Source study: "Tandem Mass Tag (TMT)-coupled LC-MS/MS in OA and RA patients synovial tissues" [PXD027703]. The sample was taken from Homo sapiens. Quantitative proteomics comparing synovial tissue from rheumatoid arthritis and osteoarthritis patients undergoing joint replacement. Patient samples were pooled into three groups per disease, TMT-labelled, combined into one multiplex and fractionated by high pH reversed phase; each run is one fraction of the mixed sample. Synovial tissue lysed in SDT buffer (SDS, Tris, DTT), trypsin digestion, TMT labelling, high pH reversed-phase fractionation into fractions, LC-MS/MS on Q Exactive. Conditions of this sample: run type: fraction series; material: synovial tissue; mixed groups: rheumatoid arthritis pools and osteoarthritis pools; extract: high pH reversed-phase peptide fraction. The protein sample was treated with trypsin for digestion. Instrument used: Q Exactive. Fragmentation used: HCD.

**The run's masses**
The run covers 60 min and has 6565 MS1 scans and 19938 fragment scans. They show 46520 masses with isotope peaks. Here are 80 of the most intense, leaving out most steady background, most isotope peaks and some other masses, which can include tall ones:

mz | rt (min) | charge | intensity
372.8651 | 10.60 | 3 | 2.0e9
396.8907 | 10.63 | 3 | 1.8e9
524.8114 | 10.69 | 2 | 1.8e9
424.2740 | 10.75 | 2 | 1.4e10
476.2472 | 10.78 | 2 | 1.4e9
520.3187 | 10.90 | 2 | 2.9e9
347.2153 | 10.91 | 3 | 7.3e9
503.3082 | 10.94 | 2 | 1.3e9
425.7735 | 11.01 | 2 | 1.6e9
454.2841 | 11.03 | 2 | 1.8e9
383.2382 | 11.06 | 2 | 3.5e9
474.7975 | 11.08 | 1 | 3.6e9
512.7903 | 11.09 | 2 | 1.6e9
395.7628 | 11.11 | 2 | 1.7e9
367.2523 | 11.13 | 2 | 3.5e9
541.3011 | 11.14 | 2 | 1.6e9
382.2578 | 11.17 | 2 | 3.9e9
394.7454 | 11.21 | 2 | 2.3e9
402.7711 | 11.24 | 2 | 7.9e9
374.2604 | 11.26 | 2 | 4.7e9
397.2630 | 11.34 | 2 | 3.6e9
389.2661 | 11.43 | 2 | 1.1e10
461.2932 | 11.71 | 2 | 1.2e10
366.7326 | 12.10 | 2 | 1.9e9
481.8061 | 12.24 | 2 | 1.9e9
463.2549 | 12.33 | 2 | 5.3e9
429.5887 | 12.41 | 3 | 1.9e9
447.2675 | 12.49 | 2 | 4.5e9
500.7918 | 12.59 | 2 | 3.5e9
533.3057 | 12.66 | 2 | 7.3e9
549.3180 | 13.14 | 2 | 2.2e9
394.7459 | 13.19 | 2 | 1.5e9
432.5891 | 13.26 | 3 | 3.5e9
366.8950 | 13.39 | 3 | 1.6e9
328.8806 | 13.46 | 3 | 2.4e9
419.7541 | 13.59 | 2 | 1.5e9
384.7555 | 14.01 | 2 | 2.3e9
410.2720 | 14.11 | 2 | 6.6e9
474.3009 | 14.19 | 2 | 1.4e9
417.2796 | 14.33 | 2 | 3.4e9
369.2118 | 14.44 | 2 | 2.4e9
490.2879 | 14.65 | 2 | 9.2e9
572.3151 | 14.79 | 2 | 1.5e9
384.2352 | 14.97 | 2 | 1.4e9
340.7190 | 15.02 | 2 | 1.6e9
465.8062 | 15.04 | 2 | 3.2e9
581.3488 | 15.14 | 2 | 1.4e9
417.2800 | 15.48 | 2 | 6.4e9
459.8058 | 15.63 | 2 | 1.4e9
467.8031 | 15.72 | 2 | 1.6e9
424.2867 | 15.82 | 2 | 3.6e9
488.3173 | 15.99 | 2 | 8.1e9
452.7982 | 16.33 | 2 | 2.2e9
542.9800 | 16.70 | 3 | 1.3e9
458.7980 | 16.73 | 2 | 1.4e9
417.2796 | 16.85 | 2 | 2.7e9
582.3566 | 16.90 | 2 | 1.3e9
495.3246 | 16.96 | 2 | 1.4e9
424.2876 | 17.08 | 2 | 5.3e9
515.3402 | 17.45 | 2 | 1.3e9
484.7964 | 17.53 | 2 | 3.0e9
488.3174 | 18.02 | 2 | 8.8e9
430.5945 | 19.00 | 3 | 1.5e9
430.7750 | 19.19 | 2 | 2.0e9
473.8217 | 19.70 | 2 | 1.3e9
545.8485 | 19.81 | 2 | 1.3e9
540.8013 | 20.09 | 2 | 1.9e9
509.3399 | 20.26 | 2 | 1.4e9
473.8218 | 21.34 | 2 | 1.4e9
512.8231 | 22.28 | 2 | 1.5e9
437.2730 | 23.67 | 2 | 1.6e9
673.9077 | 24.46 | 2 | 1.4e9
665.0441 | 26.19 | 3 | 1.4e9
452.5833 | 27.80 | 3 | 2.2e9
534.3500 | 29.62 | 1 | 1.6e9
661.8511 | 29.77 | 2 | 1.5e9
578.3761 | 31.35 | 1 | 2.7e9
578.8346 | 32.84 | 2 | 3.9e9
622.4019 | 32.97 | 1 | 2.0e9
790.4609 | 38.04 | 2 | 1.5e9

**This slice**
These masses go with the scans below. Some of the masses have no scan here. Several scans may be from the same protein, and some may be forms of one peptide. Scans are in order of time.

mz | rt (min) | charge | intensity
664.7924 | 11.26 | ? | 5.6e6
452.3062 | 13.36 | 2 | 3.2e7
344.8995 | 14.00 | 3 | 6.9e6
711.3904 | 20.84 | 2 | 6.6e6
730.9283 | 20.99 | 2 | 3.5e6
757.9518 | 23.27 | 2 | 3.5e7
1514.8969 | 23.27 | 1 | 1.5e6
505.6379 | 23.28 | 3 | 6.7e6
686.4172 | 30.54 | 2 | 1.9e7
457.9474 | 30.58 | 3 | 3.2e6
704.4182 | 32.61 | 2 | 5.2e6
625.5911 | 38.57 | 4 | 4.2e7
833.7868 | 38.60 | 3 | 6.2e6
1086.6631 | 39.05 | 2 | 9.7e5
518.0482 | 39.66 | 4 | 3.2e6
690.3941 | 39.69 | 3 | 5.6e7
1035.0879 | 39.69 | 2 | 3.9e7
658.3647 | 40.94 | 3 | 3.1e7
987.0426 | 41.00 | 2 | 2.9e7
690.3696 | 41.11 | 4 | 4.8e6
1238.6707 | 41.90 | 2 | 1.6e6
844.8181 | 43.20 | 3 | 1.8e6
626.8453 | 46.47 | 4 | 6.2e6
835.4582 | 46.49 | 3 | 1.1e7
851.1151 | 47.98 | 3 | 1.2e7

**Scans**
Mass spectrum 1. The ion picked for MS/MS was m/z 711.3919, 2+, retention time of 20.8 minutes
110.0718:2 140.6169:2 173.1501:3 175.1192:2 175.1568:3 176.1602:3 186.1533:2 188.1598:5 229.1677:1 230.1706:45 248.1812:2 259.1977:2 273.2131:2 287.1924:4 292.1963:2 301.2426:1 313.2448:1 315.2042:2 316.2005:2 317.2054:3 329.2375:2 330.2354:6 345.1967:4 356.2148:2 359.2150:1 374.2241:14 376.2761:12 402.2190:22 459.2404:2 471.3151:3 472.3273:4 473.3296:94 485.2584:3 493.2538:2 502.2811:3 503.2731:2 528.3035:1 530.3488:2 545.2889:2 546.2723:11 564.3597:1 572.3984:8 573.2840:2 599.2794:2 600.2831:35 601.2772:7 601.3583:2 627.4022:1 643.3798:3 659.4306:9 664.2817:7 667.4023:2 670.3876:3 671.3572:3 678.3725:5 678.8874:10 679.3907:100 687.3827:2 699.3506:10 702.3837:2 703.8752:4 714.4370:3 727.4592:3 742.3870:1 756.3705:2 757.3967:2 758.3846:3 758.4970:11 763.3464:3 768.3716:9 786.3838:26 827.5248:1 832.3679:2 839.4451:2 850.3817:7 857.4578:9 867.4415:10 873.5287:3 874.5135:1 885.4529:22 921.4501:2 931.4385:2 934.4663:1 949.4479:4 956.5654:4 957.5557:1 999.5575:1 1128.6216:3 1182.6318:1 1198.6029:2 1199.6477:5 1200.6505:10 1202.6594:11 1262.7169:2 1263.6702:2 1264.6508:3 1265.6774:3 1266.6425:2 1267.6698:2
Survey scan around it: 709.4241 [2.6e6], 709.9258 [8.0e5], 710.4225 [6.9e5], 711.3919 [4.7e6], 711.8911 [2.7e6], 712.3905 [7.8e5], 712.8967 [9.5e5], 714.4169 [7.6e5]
Top hit: [+229.1629]-GDM[+15.9949]DVSVPK[+229.1629] (0.99)
Source protein: Neuroblast differentiation-associated protein AHNAK (AHNAK, Q09666)
Ions assigned: intact tag (230.17) | a1 (259.20) | b1 (287.19) | a2 (374.22) | y1 (376.28) | b2 (402.22) | y2 (473.33) | b3-CH4SO (485.26) | y3 (572.40) | b4-CH4SO (600.28) | y4 (659.43) | b4 (664.28) | precursor-CH4SO²⁺ (679.39) | b5-CH4SO (699.35) | precursor-H2O²⁺ (702.38) | y5 (758.50) | b5 (763.35) | b6-CH4SO (786.38) | b6-H2O (832.37) | b6 (850.38) | y6 (873.53) | b7-CH4SO (885.45) | a7 (921.45) | b7-H2O (931.44) | b7 (949.45) | y7-CH4SO (956.57)

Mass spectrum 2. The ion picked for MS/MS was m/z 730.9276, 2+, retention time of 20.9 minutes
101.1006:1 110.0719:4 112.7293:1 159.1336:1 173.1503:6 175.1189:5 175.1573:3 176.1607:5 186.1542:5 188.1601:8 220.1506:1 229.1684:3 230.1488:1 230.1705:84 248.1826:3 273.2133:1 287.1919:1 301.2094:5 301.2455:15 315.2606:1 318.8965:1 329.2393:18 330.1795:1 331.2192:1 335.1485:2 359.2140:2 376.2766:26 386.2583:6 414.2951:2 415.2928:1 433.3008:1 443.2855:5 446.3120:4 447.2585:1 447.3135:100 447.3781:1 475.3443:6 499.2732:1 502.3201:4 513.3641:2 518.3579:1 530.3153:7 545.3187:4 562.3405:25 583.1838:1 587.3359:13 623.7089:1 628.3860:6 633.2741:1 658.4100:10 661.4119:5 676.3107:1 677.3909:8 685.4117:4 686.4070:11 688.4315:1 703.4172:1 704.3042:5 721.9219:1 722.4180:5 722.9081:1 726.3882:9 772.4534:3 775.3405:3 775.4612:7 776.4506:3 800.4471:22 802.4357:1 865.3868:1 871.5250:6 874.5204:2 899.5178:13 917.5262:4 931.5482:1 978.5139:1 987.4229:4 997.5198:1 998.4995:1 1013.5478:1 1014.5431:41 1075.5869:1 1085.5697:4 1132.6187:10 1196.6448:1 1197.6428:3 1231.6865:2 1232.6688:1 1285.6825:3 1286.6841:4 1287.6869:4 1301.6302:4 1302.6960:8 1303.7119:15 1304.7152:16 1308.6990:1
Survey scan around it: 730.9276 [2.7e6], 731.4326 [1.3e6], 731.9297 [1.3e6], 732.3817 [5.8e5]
Top hit: [+229.1629]-VGGSGVNVN[+0.9840]AK[+229.1629] (0.99)
Source protein: Neuroblast differentiation-associated protein AHNAK (AHNAK, Q09666)
Ions assigned: intact tag (230.17) | a1 (301.25) | b1 (329.24) | y1 (376.28) | b2 (386.26) | b3 (443.29) | y2 (447.31) | a4 (502.32) | b4 (530.32) | y3-NH3 (545.32) | y3 (562.34) | b5 (587.34) | a6 (658.41) | y4 (661.41) | b6 (686.41) | precursor-H2O²⁺ (721.92) | precursor-NH3²⁺ (722.42) | a7 (772.45) | b7 (800.45) | a8 (871.53) | y6 (874.52) | b8 (899.52) | y7 (931.55) | b9-NH3 (997.52) | b9 (1014.54) | y9 (1075.59) | y10 (1132.62)

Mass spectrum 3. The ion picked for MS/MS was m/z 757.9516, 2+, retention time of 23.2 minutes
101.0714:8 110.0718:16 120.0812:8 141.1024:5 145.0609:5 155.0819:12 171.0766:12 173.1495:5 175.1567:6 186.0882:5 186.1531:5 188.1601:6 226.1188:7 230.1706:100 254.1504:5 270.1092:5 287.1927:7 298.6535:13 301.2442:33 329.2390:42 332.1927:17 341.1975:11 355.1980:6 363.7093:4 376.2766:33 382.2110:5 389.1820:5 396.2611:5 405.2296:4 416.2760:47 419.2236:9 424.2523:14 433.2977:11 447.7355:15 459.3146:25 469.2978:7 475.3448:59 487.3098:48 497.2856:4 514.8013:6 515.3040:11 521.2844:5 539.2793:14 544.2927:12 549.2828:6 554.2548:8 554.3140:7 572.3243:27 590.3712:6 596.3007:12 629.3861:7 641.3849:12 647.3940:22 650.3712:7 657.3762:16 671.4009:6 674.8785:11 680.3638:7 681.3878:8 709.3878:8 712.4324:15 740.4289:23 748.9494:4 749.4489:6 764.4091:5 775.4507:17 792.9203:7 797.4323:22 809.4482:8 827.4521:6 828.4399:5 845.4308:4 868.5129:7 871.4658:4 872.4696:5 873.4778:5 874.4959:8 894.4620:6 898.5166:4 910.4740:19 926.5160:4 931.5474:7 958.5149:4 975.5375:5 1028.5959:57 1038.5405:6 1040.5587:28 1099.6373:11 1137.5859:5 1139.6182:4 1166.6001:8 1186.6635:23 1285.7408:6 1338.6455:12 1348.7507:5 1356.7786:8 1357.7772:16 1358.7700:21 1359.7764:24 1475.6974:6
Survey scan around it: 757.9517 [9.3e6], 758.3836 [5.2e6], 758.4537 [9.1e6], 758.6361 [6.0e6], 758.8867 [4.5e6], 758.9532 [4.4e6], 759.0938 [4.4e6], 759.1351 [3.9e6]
Top hit: [+229.1629]-VSAPGVQGDVK[+229.1629] (0.99)
Source protein: Neuroblast differentiation-associated protein AHNAK (AHNAK, Q09666)
Ions assigned: Imm-Q (101.07) | int APG (226.12) | intact tag (230.17) | int PGV (254.15) | a1 (301.24) | b1 (329.24) | y1 (376.28) | int PGVQ (382.21) | b2 (416.28) | a3 (459.31) | b3-H2O (469.30) | y2 (475.34) | b3 (487.31) | y8²⁺ (514.80) | int PGVQGD (554.25) | y3 (590.37) | y4-H2O (629.39) | b5 (641.38) | y4 (647.39) | precursor-H2O²⁺ (748.95) | precursor-NH3²⁺ (749.45) | y5 (775.45) | b7 (868.51) | y7 (931.55) | y8 (1028.60) | b9 (1040.56) | y9 (1099.64) | b10 (1139.62) | y10 (1186.66)

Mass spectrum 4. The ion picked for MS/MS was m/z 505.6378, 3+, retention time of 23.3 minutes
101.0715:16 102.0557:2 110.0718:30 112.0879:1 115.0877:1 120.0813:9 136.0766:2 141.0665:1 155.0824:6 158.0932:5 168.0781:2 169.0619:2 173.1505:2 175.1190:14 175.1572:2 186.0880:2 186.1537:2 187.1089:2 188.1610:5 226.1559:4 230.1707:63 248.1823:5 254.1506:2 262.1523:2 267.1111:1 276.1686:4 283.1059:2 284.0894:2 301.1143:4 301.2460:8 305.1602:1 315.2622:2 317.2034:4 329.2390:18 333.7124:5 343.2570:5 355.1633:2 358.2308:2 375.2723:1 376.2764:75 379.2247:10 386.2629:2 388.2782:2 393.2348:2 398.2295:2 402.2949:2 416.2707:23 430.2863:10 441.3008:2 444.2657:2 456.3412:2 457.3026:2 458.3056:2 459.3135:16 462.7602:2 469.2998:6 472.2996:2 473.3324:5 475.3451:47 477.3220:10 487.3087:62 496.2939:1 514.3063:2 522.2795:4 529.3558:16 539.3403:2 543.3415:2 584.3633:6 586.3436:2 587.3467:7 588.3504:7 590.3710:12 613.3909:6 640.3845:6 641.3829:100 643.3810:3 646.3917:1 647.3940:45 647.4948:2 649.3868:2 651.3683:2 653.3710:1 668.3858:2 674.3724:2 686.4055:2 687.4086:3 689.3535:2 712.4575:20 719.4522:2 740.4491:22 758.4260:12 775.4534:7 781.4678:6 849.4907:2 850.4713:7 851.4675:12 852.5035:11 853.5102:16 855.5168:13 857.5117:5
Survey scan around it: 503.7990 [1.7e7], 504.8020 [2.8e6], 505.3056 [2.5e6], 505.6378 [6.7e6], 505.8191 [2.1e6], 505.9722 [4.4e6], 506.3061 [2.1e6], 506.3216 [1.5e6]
The same neutral mass as scan 3, in a different charge state and at about the same time. Recurring here: that scan's b2, b3, b5, y1, y2, y3, y4 and y5.
Top hit: [+229.1629]-VSAPGVQGDVK[+229.1629] (0.99)
Source protein: Neuroblast differentiation-associated protein AHNAK (AHNAK, Q09666)
Ions assigned: Imm-Q (101.07) | int PG (155.08) | int QG-CO (158.09) | int QG (186.09) | intact tag (230.17) | int PGV (254.15) | int QGD (301.11) | a1 (301.25) | b1 (329.24) | y1 (376.28) | y5-H2O²⁺ (379.22) | a2 (388.28) | b2 (416.27) | a3 (459.31) | b3-H2O (469.30) | y2 (475.35) | b3 (487.31) | b4 (584.36) | y3 (590.37) | a5 (613.39) | b5 (641.38) | y4 (647.39) | a6 (712.46) | b6 (740.45) | y5-NH3 (758.43) | y5 (775.45)

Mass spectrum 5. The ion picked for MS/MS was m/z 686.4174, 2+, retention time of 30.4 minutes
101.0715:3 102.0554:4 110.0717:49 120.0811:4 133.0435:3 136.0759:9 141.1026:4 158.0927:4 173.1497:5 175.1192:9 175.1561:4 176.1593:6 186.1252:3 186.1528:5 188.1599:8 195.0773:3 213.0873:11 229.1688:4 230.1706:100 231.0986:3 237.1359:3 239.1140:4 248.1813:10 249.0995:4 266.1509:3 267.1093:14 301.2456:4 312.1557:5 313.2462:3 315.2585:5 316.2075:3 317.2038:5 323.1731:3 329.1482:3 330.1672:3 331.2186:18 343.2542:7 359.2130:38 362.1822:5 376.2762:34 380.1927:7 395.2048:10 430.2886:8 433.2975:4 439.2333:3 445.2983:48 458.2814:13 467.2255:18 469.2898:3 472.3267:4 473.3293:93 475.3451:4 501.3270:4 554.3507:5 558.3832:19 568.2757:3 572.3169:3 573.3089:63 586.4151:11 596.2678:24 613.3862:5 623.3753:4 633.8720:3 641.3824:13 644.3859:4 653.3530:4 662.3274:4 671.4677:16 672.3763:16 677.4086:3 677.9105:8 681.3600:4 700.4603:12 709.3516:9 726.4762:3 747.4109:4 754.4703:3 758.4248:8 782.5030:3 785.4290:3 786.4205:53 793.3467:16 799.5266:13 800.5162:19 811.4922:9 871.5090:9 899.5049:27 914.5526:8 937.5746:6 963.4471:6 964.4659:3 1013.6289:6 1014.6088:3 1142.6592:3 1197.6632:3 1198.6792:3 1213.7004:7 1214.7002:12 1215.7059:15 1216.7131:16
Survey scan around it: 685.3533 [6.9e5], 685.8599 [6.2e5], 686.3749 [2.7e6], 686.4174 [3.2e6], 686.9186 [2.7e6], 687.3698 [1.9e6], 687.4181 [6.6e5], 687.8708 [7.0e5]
Top hit: [+229.1629]-EVDVNLPK[+229.1629] (0.99)
Source protein: Neuroblast differentiation-associated protein AHNAK (AHNAK, Q09666)
Ions assigned: Imm-E (102.06) | intact tag (230.17) | int DVN (329.15) | a1 (331.22) | b1 (359.21) | y1 (376.28) | a2 (430.29) | b2 (458.28) | y2 (473.33) | b3 (573.31) | y3 (586.42) | a4 (644.39) | b4 (672.38) | precursor-H2O²⁺ (677.41) | precursor-NH3²⁺ (677.91) | y4 (700.46) | a5 (758.42) | y5-NH3 (782.50) | b5 (786.42) | y5 (799.53) | a6 (871.51) | b6 (899.50) | y6 (914.55) | y7 (1013.63)

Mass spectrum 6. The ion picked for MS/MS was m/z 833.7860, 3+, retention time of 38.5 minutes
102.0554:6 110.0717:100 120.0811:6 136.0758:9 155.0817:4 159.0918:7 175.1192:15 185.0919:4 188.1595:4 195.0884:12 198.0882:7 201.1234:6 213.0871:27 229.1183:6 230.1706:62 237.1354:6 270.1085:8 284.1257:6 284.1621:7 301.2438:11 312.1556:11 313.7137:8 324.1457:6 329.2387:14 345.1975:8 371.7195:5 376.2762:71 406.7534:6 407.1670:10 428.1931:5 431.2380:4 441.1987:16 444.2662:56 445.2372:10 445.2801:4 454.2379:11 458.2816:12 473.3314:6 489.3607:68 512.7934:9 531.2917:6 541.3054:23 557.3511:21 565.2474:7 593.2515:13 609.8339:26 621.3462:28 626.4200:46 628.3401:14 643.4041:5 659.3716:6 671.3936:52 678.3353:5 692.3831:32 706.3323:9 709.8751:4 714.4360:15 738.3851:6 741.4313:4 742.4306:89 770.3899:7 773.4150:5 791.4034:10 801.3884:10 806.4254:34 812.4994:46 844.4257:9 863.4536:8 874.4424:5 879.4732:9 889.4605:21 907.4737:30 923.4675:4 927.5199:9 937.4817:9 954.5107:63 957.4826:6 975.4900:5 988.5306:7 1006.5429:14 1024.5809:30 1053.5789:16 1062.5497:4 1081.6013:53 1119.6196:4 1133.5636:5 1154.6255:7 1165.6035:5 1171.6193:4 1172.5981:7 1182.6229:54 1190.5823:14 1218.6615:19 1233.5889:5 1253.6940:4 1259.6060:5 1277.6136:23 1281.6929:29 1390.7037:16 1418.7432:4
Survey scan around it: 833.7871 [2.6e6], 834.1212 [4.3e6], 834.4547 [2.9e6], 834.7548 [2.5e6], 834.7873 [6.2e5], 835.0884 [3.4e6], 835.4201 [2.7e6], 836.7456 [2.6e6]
Top hit: [+229.1629]-VDINAPDVEVHGPDWHLK[+229.1629] (0.99)
Source protein: Neuroblast differentiation-associated protein AHNAK (AHNAK, Q09666)
Ions assigned: Imm-E (102.06) | Imm-H (110.07) | int GP (155.08) | Imm-W (159.09) | int PD-CO (185.09) | int HG (195.09) | int DI-CO (201.12) | int PD (213.09) | int DI (229.12) | intact tag (230.17) | int VH (237.14) | int GPD (270.11) | int APD (284.13) | a1 (301.24) | int PDV (312.16) | y3²⁺ (313.71) | int WH (324.15) | b1 (329.24) | y1 (376.28) | y4²⁺ (406.75) | int HGPD (407.17) | int PDVE (441.20) | b2 (444.27) | y2 (489.36) | y6²⁺ (512.79) | y7²⁺ (541.31) | b3 (557.35) | y8²⁺ (609.83) | y3 (626.42) | y9²⁺ (659.37) | b4 (671.39) | b11²⁺ (709.88) | a5 (714.44) | b12²⁺ (738.39) | b5 (742.43) | y4 (812.50) | b14²⁺ (844.43) | y5 (927.52) | b7 (954.51) | y6 (1024.58) | b8 (1053.58) | b17²⁺ (1062.55) | y7 (1081.60) | a9 (1154.63) | b9-NH3 (1165.60) | b9 (1182.62) | y8 (1218.66) | a10 (1253.69) | b10 (1281.69) | b11 (1418.74)

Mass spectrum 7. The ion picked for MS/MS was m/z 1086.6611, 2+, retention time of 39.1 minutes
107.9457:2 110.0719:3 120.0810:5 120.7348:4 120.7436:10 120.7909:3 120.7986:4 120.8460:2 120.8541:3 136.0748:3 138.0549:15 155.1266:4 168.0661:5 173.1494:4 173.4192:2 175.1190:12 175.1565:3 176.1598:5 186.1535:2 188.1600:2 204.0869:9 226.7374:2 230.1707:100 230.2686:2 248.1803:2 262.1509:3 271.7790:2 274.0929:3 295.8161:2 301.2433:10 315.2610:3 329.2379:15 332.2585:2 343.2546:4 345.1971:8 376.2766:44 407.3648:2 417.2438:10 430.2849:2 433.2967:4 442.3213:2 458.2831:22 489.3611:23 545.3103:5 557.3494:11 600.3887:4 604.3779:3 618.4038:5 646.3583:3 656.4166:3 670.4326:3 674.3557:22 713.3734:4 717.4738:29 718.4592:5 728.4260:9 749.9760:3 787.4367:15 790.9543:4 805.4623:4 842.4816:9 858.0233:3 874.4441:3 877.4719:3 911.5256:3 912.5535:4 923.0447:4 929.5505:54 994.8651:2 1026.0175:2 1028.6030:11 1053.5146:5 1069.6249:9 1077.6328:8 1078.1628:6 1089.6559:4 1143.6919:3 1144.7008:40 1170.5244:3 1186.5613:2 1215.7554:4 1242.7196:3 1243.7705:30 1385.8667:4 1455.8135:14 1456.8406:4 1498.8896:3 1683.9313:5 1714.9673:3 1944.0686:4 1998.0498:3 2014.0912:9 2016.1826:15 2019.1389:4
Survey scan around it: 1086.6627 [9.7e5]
Top hit: [+229.1629]-VESEIK[+229.1629]VPDVELK[+229.1629] (0.99)
Source protein: Neuroblast differentiation-associated protein AHNAK (AHNAK, Q09666)
Ions assigned: intact tag (230.17) | a1 (301.24) | b1 (329.24) | y1 (376.28) | a2 (430.28) | b2 (458.28) | y2 (489.36) | b3 (545.31) | y3-H2O (600.39) | y3 (618.40) | a4 (646.36) | b4 (674.36) | y4 (717.47) | b9²⁺ (728.43) | y9²⁺ (749.98) | b5 (787.44) | b11²⁺ (842.48) | y11²⁺ (858.02) | y6-H2O (911.53) | y6 (929.55) | y7 (1028.60) | precursor-H2O²⁺ (1077.63) | precursor-NH3²⁺ (1078.16) | b6 (1144.70) | b7 (1243.77) | y8 (1385.87) | b11 (1683.93)

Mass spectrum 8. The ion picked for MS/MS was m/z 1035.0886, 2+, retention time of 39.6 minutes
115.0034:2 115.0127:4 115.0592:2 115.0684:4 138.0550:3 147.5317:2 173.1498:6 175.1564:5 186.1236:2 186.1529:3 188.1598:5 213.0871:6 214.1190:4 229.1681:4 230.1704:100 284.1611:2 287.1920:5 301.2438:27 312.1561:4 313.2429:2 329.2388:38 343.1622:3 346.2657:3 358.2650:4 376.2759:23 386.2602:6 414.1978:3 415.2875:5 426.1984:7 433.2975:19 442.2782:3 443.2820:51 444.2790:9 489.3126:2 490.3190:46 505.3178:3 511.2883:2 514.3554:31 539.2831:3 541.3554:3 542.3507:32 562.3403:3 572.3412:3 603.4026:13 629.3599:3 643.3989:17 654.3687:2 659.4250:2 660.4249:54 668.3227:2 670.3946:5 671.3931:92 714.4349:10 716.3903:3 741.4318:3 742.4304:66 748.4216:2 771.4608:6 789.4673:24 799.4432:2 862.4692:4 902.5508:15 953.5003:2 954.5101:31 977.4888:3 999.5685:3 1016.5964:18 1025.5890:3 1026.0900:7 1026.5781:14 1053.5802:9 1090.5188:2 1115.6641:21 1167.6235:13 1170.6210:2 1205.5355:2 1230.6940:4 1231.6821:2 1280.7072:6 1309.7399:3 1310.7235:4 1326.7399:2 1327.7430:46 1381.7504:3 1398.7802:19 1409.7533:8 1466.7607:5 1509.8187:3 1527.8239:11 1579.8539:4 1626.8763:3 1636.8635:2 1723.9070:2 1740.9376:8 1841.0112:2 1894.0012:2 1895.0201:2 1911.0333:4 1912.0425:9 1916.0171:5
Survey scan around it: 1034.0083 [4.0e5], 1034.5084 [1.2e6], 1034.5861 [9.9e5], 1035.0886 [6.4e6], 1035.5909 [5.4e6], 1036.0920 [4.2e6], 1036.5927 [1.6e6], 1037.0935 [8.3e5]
Top hit: [+229.1629]-VNVEAPDVNLEGLGGK[+229.1629] (0.99)
Source protein: Neuroblast differentiation-associated protein AHNAK (AHNAK, Q09666)
Ions assigned: int NV-CO (186.12) | int PD (213.09) | int NV (214.12) | intact tag (230.17) | a1 (301.24) | int PDV (312.16) | b1 (329.24) | int NVE (343.16) | y1-H2O (358.27) | y1 (376.28) | int NVEA (414.20) | a2 (415.29) | int PDVN (426.20) | y2 (433.30) | b2 (443.28) | y3 (490.32) | a3 (514.36) | int PDVNL (539.28) | b3 (542.35) | y4 (603.40) | y5-NH3 (643.40) | b4-NH3 (654.37) | y5 (660.42) | int PDVNLE (668.32) | b4 (671.39) | a5 (714.43) | b5 (742.43) | y6-H2O (771.46) | y6 (789.47) | y7 (902.55) | b7 (954.51) | y8-NH3 (999.57) | y8 (1016.60) | a8 (1025.59) | precursor-H2O²⁺ (1026.09) | precursor-NH3²⁺ (1026.58) | b8 (1053.58) | y9 (1115.66) | b9 (1167.62) | y10 (1230.69) | b10 (1280.71) | y11-H2O (1309.74) | y11-NH3 (1310.72) | y11 (1327.74) | y12-NH3 (1381.75) | y12 (1398.78) | b11 (1409.75) | b12 (1466.76) | y13-H2O (1509.82) | y13 (1527.82) | b13 (1579.85) | b14 (1636.86) | y15-NH3 (1723.91) | y15 (1740.94)

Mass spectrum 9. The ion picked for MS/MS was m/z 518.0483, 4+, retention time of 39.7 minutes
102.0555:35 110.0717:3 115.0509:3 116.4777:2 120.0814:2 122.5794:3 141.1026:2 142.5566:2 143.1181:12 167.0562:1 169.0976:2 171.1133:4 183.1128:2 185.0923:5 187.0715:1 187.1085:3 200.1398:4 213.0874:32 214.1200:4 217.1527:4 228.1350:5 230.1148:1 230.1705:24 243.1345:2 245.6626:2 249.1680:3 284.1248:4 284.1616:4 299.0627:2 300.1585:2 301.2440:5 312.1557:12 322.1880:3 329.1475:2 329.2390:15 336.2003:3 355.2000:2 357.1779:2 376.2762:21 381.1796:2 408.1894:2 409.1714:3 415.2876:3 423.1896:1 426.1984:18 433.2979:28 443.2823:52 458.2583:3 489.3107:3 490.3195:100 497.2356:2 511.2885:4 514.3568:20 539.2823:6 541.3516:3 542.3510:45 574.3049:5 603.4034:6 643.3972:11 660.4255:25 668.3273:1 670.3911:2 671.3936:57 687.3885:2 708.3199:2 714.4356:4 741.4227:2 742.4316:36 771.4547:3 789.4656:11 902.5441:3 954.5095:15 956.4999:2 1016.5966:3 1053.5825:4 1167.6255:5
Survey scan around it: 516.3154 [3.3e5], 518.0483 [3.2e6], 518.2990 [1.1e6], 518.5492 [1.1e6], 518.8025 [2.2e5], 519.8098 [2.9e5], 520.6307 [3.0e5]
The same neutral mass as scan 8, at another charge and at about the same time. Shared peaks include that scan's y1, y2, y3, y4, y5, y6, y7 and y8.
Top hit: [+229.1629]-VNVEAPDVNLEGLGGK[+229.1629] (0.99)
Source protein: Neuroblast differentiation-associated protein AHNAK (AHNAK, Q09666)
Ions assigned: Imm-E (102.06) | int GG (115.05) | int AP-CO (141.10) | int GL-CO (143.12) | int AP (169.10) | int GL (171.11) | int PD-CO (185.09) | int EG (187.07) | int NL-CO (200.14) | int PD (213.09) | int NV (214.12) | y2²⁺ (217.15) | int NL (228.14) | intact tag (230.17) | int LE (243.13) | y3²⁺ (245.66) | int APD (284.12) | int VEA (300.16) | a1 (301.24) | int PDV (312.16) | int DVN (329.15) | b1 (329.24) | int NLE (357.18) | y1 (376.28) | a2 (415.29) | int PDVN (426.20) | y2 (433.30) | b2 (443.28) | y3 (490.32) | a3 (514.36) | int PDVNL (539.28) | b3 (542.35) | y4 (603.40) | y5-NH3 (643.40) | y5 (660.43) | int PDVNLE (668.33) | b4 (671.39) | a5 (714.44) | b5 (742.43) | y6-H2O (771.45) | y6 (789.47) | y7 (902.54) | b7 (954.51) | y8 (1016.60) | b8 (1053.58) | b9 (1167.63)

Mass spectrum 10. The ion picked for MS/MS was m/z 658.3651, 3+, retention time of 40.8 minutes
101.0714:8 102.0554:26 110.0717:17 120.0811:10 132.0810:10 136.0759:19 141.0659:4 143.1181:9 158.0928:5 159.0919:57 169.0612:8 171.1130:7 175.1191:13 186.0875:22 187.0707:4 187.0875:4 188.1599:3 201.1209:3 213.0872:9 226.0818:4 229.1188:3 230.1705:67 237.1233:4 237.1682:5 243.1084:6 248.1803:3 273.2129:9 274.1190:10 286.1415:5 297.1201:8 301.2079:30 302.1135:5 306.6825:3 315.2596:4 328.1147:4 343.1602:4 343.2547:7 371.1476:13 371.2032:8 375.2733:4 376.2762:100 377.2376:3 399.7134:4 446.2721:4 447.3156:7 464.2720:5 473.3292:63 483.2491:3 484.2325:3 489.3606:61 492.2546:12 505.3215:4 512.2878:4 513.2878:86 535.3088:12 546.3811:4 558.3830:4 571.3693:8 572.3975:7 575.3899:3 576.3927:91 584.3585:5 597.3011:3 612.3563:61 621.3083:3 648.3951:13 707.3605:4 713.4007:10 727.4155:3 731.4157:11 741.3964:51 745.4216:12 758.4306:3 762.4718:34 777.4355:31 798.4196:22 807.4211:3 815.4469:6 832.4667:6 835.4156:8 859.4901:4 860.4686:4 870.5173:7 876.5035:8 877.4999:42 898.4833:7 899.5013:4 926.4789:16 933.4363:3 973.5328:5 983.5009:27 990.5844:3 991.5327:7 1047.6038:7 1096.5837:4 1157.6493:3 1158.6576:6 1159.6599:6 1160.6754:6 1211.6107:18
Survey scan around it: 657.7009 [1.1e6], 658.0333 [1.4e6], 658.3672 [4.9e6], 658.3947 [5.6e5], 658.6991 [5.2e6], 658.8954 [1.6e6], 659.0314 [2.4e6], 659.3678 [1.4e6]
Top hit: [+229.1629]-APDVEGQGLDWSLK[+229.1629] (0.99)
Source protein: Neuroblast differentiation-associated protein AHNAK (AHNAK, Q09666)
Ions assigned: Imm-Q (101.07) | Imm-E (102.06) | int GL-CO (143.12) | int GQ-CO (158.09) | Imm-W (159.09) | int EG-H2O (169.06) | int GL (171.11) | int GQ (186.09) | int EG (187.07) | int PD (213.09) | int VE (229.12) | intact tag (230.17) | int GQG (243.11) | a1 (273.21) | int WS (274.12) | int VEG (286.14) | b1 (301.21) | int DW (302.11) | y1 (376.28) | y2 (489.36) | b3 (513.29) | y3-H2O (558.38) | y3 (576.39) | a4 (584.36) | b4 (612.36) | a5 (713.40) | b5 (741.40) | y4 (762.47) | b6 (798.42) | y5-H2O (859.49) | y5-NH3 (860.47) | y5 (877.50) | a7 (898.48) | b7 (926.48) | b8 (983.50) | y6 (990.58) | y7 (1047.60) | b9 (1096.58) | y8-H2O (1157.65) | b10 (1211.61)

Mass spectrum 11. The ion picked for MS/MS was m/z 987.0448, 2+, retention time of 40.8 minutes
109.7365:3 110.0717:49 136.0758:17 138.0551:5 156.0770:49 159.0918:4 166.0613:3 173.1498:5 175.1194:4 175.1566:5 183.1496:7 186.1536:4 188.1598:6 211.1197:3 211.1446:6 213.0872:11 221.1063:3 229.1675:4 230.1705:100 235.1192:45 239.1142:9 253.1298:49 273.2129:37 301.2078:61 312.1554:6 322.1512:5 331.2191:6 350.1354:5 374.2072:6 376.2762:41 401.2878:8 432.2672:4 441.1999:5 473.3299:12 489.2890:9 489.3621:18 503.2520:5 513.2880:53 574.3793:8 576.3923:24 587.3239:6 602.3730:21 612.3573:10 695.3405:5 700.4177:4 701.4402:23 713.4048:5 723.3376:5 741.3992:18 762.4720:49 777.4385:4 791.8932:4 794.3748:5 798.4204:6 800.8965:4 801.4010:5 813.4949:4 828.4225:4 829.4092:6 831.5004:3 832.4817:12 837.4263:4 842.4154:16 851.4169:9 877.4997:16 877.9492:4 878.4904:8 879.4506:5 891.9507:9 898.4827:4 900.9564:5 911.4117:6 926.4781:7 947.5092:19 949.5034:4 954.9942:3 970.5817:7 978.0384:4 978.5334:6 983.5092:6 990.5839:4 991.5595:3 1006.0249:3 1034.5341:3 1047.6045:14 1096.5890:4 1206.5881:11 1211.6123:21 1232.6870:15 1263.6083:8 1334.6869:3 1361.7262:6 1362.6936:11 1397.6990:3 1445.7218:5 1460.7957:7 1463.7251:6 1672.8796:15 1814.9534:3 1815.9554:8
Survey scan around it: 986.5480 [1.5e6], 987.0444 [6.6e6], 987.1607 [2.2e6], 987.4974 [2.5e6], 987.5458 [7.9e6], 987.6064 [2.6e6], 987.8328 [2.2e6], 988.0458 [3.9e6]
The same neutral mass as scan 10, in a different charge state and at about the same time. Shared peaks include that scan's b10, y1, y2, y3, y4, y5, y6 and y7.
Top hit: [+229.1629]-APDVEGQGLDWSLK[+229.1629] (0.99)
Source protein: Neuroblast differentiation-associated protein AHNAK (AHNAK, Q09666)
Ions assigned: Imm-W (159.09) | intact tag (230.17) | a1 (273.21) | b1 (301.21) | int PDV (312.16) | y1 (376.28) | int PDVE (441.20) | y2 (489.36) | b3 (513.29) | y3 (576.39) | b4 (612.36) | a5 (713.40) | b5 (741.40) | y4 (762.47) | b6 (798.42) | y13-NH3²⁺ (828.42) | y5 (877.50) | a7 (898.48) | b7 (926.48) | precursor-H2O²⁺ (978.04) | precursor-NH3²⁺ (978.53) | b8 (983.51) | y6 (990.58) | y7 (1047.60) | b9 (1096.59) | b10 (1211.61) | y9 (1232.69) | y10 (1361.73) | b11 (1397.70) | y11 (1460.80) | y13 (1672.88)

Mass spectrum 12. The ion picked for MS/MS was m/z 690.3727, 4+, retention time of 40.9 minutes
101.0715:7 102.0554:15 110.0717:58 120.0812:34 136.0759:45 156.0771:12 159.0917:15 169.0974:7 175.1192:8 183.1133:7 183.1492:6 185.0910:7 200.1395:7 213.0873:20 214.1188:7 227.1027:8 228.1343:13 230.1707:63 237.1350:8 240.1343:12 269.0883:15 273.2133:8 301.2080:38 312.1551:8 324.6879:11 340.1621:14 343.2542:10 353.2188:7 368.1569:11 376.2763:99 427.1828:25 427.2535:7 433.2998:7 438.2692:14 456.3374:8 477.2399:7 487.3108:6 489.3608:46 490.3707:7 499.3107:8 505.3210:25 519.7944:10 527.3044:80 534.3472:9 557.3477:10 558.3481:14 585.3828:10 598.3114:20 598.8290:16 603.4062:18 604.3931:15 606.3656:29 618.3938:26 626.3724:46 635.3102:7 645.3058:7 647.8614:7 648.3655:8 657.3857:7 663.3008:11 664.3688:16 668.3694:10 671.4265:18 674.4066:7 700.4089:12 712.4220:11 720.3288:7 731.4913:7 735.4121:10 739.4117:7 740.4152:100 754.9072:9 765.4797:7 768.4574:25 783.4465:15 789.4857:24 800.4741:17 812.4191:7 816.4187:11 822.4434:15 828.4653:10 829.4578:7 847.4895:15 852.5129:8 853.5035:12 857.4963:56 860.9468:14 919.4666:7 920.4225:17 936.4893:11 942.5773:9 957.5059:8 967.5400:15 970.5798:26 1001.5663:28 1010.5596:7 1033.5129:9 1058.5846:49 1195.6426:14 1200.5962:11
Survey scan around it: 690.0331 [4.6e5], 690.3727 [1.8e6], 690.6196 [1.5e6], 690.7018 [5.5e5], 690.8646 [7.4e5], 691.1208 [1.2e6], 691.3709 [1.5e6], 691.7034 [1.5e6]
Top hit: [+229.1629]-APEVNLNAPDVDVHGPDWNLK[+229.1629] (0.99)
Source protein: Neuroblast differentiation-associated protein AHNAK (AHNAK, Q09666)
Ions assigned: Imm-E (102.06) | Imm-H (110.07) | Imm-W (159.09) | intact tag (230.17) | a1 (273.21) | b1 (301.21) | int PDV (312.16) | y1 (376.28) | int PDVD (427.18) | y2 (489.36) | a3 (499.31) | b3 (527.30) | y3 (603.41) | b4 (626.37) | y9²⁺ (647.86) | y9²⁺ M+1 (648.37) | a5 (712.42) | b5 (740.42) | y11²⁺ (754.91) | y4 (789.49) | y12²⁺ (812.42) | b6 (853.50) | y13²⁺ (860.95) | b16-NH3²⁺ (919.47) | b7 (967.54) | y6 (1001.57) | y7 (1058.58) | y8 (1195.64)

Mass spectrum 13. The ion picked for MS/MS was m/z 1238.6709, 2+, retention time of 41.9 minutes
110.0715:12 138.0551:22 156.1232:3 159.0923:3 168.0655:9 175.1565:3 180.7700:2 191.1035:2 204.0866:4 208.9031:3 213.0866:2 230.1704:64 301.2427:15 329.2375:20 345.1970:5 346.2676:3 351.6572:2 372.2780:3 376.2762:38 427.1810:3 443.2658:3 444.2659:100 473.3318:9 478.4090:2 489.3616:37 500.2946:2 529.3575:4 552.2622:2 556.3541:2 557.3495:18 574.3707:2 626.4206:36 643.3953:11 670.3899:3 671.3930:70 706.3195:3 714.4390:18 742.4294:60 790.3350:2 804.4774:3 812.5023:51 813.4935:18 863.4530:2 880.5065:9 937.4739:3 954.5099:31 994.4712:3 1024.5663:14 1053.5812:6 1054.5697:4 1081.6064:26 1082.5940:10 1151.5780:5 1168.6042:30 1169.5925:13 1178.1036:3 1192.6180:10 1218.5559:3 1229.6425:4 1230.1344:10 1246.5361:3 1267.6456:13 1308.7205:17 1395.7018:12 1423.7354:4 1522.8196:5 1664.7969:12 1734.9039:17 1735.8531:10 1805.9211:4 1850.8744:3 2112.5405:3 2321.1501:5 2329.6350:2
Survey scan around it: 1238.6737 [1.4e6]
Top hit: [+229.1629]-VDINAPDVDVQGPDWHLK[+229.1629] (0.99)
Source protein: Neuroblast differentiation-associated protein AHNAK (AHNAK, Q09666)
Ions assigned: Imm-H (110.07) | Imm-W (159.09) | int PD (213.09) | intact tag (230.17) | a1 (301.24) | b1 (329.24) | y1 (376.28) | int PDVD (427.18) | b2 (444.27) | y2 (489.36) | a3 (529.36) | b3 (557.35) | y3 (626.42) | a4 (643.40) | b4 (671.39) | a5 (714.44) | b5 (742.43) | y4 (812.50) | b7-NH3 (937.47) | b7 (954.51) | b16²⁺ (994.47) | y6 (1024.57) | b8 (1053.58) | y7 (1081.61) | b9-NH3 (1151.58) | b9 (1168.60) | y8-NH3 (1192.62) | precursor-H2O²⁺ (1229.64) | precursor-NH3²⁺ (1230.13) | y9 (1308.72) | y10 (1423.74) | y11 (1522.82) | y13 (1734.90) | y14 (1805.92)

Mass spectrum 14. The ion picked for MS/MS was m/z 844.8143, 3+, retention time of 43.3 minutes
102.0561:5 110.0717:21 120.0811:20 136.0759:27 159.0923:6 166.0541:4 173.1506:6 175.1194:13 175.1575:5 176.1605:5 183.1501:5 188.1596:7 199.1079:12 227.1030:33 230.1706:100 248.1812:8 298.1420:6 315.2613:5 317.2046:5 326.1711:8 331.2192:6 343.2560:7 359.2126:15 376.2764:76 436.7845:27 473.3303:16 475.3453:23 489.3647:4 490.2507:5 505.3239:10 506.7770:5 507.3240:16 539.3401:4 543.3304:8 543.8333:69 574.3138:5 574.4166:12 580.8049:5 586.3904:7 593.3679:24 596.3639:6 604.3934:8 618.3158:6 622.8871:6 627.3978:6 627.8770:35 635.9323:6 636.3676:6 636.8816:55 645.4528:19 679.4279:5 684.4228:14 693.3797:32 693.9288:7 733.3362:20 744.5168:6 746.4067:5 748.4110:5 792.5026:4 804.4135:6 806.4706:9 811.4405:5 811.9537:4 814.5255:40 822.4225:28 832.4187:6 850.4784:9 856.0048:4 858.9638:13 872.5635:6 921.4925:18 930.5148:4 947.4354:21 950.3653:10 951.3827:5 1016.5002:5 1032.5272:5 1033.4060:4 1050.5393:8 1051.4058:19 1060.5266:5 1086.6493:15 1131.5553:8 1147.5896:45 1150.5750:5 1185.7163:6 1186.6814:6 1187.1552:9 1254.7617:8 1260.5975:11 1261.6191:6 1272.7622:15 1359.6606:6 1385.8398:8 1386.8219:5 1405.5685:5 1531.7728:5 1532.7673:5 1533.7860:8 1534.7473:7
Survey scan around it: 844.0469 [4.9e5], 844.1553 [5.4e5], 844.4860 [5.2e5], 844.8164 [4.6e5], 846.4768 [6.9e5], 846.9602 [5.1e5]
Top hit: [+229.1629]-LK[+229.1629]GDVDVSLPEVEGEMK[+229.1629] (0.99)
Source protein: Neuroblast differentiation-associated protein AHNAK (AHNAK, Q09666)
Ions assigned: Imm-E (102.06) | int PE-CO (199.11) | int PE (227.10) | intact tag (230.17) | a1 (315.26) | int PEV (326.17) | b1 (343.26) | y1 (376.28) | b4²⁺ (436.78) | y2 (507.32) | b6²⁺ (543.83) | b7²⁺ (593.37) | b8-H2O²⁺ (627.88) | y3 (636.37) | b8²⁺ (636.88) | b9-H2O²⁺ (684.42) | y4 (693.38) | y5-H2O (804.41) | b11²⁺ (806.47) | y5 (822.42) | b12²⁺ (856.00) | b4 (872.56) | y6 (921.49) | y7-H2O (1032.53) | y7 (1050.54) | b6 (1086.65) | y8 (1147.59) | b7 (1185.72) | b8-H2O (1254.76) | b8 (1272.76) | b9 (1385.84)
Probably mixed in: [+229.1629]-EMQDVDLAEVK[+229.1629]PLVEK[+229.1629] [z=3] - b2 (490.25) | b3 (618.32) | b4 (733.34) | y5 (814.53) | b6 (947.44) | b7 (1060.53) | b8 (1131.56) | b9 (1260.60) | b10 (1359.66)

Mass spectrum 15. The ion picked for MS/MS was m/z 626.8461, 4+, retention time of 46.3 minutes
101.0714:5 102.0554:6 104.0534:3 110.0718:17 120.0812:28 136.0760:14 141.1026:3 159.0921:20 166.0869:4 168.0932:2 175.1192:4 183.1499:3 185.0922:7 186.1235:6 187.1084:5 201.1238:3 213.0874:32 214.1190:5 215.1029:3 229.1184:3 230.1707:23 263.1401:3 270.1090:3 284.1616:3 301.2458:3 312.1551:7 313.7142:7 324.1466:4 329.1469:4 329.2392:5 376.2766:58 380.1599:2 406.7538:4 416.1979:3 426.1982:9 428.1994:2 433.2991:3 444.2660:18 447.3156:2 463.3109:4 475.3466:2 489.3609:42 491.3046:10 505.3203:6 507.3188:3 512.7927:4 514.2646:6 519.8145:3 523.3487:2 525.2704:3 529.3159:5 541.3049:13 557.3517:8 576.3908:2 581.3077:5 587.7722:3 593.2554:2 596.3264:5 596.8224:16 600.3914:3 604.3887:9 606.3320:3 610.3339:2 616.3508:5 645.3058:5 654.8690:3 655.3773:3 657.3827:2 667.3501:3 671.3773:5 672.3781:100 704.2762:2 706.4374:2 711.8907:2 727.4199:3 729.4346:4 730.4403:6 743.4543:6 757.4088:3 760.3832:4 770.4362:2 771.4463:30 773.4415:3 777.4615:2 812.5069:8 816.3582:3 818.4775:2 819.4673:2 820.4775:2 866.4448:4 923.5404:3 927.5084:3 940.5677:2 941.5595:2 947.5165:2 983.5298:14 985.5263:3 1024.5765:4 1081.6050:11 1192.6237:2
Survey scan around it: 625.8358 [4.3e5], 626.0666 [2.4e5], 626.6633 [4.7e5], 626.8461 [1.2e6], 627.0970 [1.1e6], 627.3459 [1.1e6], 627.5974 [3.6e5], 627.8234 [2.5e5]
Top hit: [+229.1629]-VDIDVPDVNVQGPDWHLK[+229.1629] (0.99)
Source protein: Neuroblast differentiation-associated protein AHNAK (AHNAK, Q09666)
Ions assigned: Imm-Q (101.07) | Imm-H (110.07) | Imm-W (159.09) | int PD-CO (185.09) | int VN-CO (186.12) | int DV-CO (187.11) | int DI-CO (201.12) | int PD (213.09) | int VN (214.12) | int DV (215.10) | int DI (229.12) | intact tag (230.17) | int GPD (270.11) | a1 (301.25) | int DVP (312.16) | y3²⁺ (313.71) | int WH (324.15) | int DVN (329.15) | b1 (329.24) | y1 (376.28) | y4²⁺ (406.75) | int PDVN (426.20) | b2 (444.27) | y2 (489.36) | y6²⁺ (512.79) | int PDVNV (525.27) | y7²⁺ (541.30) | b3 (557.35) | y8-H2O²⁺ (596.33) | y8-NH3²⁺ (596.82) | y9²⁺ (654.87) | b4 (672.38) | y10²⁺ (711.89) | a5 (743.45) | b5 (771.45) | y4 (812.51) | b7 (983.53) | y6 (1024.58) | y7 (1081.61) | y8-NH3 (1192.62)

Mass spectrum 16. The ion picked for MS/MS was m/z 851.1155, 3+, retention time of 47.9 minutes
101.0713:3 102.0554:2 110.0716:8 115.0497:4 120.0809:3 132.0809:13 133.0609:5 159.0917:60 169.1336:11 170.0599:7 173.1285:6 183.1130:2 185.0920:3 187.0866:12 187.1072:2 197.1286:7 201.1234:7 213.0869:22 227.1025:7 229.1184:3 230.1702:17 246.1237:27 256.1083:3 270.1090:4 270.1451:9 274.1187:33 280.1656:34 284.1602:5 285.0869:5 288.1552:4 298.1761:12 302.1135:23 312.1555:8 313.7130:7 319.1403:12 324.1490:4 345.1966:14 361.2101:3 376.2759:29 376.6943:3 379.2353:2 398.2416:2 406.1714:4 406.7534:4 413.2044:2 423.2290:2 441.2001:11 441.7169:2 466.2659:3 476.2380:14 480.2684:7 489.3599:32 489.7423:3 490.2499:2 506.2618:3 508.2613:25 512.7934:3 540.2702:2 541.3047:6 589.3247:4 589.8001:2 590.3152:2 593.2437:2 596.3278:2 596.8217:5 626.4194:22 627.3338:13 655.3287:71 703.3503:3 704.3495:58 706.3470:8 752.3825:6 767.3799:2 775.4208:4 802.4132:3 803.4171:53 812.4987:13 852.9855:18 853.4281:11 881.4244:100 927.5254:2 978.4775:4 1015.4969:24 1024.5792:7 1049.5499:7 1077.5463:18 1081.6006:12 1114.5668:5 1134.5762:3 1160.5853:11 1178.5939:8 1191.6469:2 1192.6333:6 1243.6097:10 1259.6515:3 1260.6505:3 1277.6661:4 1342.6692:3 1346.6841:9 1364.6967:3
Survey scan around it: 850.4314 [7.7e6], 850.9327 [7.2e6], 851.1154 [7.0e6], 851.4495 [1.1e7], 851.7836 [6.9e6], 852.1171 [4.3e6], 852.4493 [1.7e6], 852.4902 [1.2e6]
Top hit: [+229.1629]-MDIDVPDVEVQGPDWHLK[+229.1629] (0.99)
Source protein: Neuroblast differentiation-associated protein AHNAK (AHNAK, Q09666)
Ions assigned: Imm-Q (101.07) | Imm-E (102.06) | Imm-H (110.07) | Imm-W (159.09) | intact tag (230.17) | int GPD (270.11) | int DVP (312.16) | y3²⁺ (313.71) | b1 (361.21) | y1 (376.28) | y4-NH3²⁺ (398.24) | y4²⁺ (406.75) | int PDVE (441.20) | b2 (476.24) | y2 (489.36) | y6²⁺ (512.79) | int PDVEV (540.27) | y7²⁺ (541.30) | b3 (589.32) | y8-H2O²⁺ (596.33) | y8-NH3²⁺ (596.82) | y3 (626.42) | b4 (704.35) | a5 (775.42) | b5 (803.42) | y4 (812.50) | y5 (927.53) | b7 (1015.50) | y6 (1024.58) | y7 (1081.60) | b8 (1114.57) | y8-H2O (1191.65) | y8-NH3 (1192.63) | b9 (1243.61) | b10 (1342.67)

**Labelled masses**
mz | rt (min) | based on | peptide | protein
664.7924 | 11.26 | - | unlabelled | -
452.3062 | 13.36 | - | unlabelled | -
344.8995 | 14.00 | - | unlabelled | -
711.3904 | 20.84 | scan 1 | [+229.1629]-GDM[+15.9949]DVSVPK[+229.1629] | AHNAK
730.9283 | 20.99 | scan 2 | [+229.1629]-VGGSGVNVN[+0.9840]AK[+229.1629] | AHNAK
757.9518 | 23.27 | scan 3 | [+229.1629]-VSAPGVQGDVK[+229.1629] | AHNAK
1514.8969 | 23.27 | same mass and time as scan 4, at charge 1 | [+229.1629]-VSAPGVQGDVK[+229.1629] | AHNAK
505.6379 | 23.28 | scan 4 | [+229.1629]-VSAPGVQGDVK[+229.1629] | AHNAK
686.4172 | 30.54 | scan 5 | [+229.1629]-EVDVNLPK[+229.1629] | AHNAK
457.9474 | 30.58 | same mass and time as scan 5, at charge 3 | [+229.1629]-EVDVNLPK[+229.1629] | AHNAK
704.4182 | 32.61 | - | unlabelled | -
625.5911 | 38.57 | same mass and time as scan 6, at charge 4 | [+229.1629]-VDINAPDVEVHGPDWHLK[+229.1629] | AHNAK
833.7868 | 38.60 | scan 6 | [+229.1629]-VDINAPDVEVHGPDWHLK[+229.1629] | AHNAK
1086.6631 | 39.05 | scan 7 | [+229.1629]-VESEIK[+229.1629]VPDVELK[+229.1629] | AHNAK
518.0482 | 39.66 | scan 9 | [+229.1629]-VNVEAPDVNLEGLGGK[+229.1629] | AHNAK
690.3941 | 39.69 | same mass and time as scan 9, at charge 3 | [+229.1629]-VNVEAPDVNLEGLGGK[+229.1629] | AHNAK
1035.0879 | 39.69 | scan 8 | [+229.1629]-VNVEAPDVNLEGLGGK[+229.1629] | AHNAK
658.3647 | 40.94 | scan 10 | [+229.1629]-APDVEGQGLDWSLK[+229.1629] | AHNAK
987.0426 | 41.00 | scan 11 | [+229.1629]-APDVEGQGLDWSLK[+229.1629] | AHNAK
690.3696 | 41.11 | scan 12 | [+229.1629]-APEVNLNAPDVDVHGPDWNLK[+229.1629] | AHNAK
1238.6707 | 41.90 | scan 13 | [+229.1629]-VDINAPDVDVQGPDWHLK[+229.1629] | AHNAK
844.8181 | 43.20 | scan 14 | [+229.1629]-LK[+229.1629]GDVDVSLPEVEGEMK[+229.1629] | AHNAK
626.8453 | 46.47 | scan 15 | [+229.1629]-VDIDVPDVNVQGPDWHLK[+229.1629] | AHNAK
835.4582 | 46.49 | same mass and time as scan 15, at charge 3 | [+229.1629]-VDIDVPDVNVQGPDWHLK[+229.1629] | AHNAK
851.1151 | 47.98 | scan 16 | [+229.1629]-MDIDVPDVEVQGPDWHLK[+229.1629] | AHNAK

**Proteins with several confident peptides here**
- Scans 1, 2, 3, 4, 5, 6, 7, 8, 9, 10, 11, 12, 13, 14, 15 and 16: 13 peptides of Neuroblast differentiation-associated protein AHNAK (AHNAK, Q09666). These scans cover residues 253-263, 520-530, 664-679, 768-775, 843-855, 859-876, 1112-1125, 1337-1353, 1492-1509, 1669-1677, 2876-2893, 3132-3149 and 3453-3473 of its 5890 residues.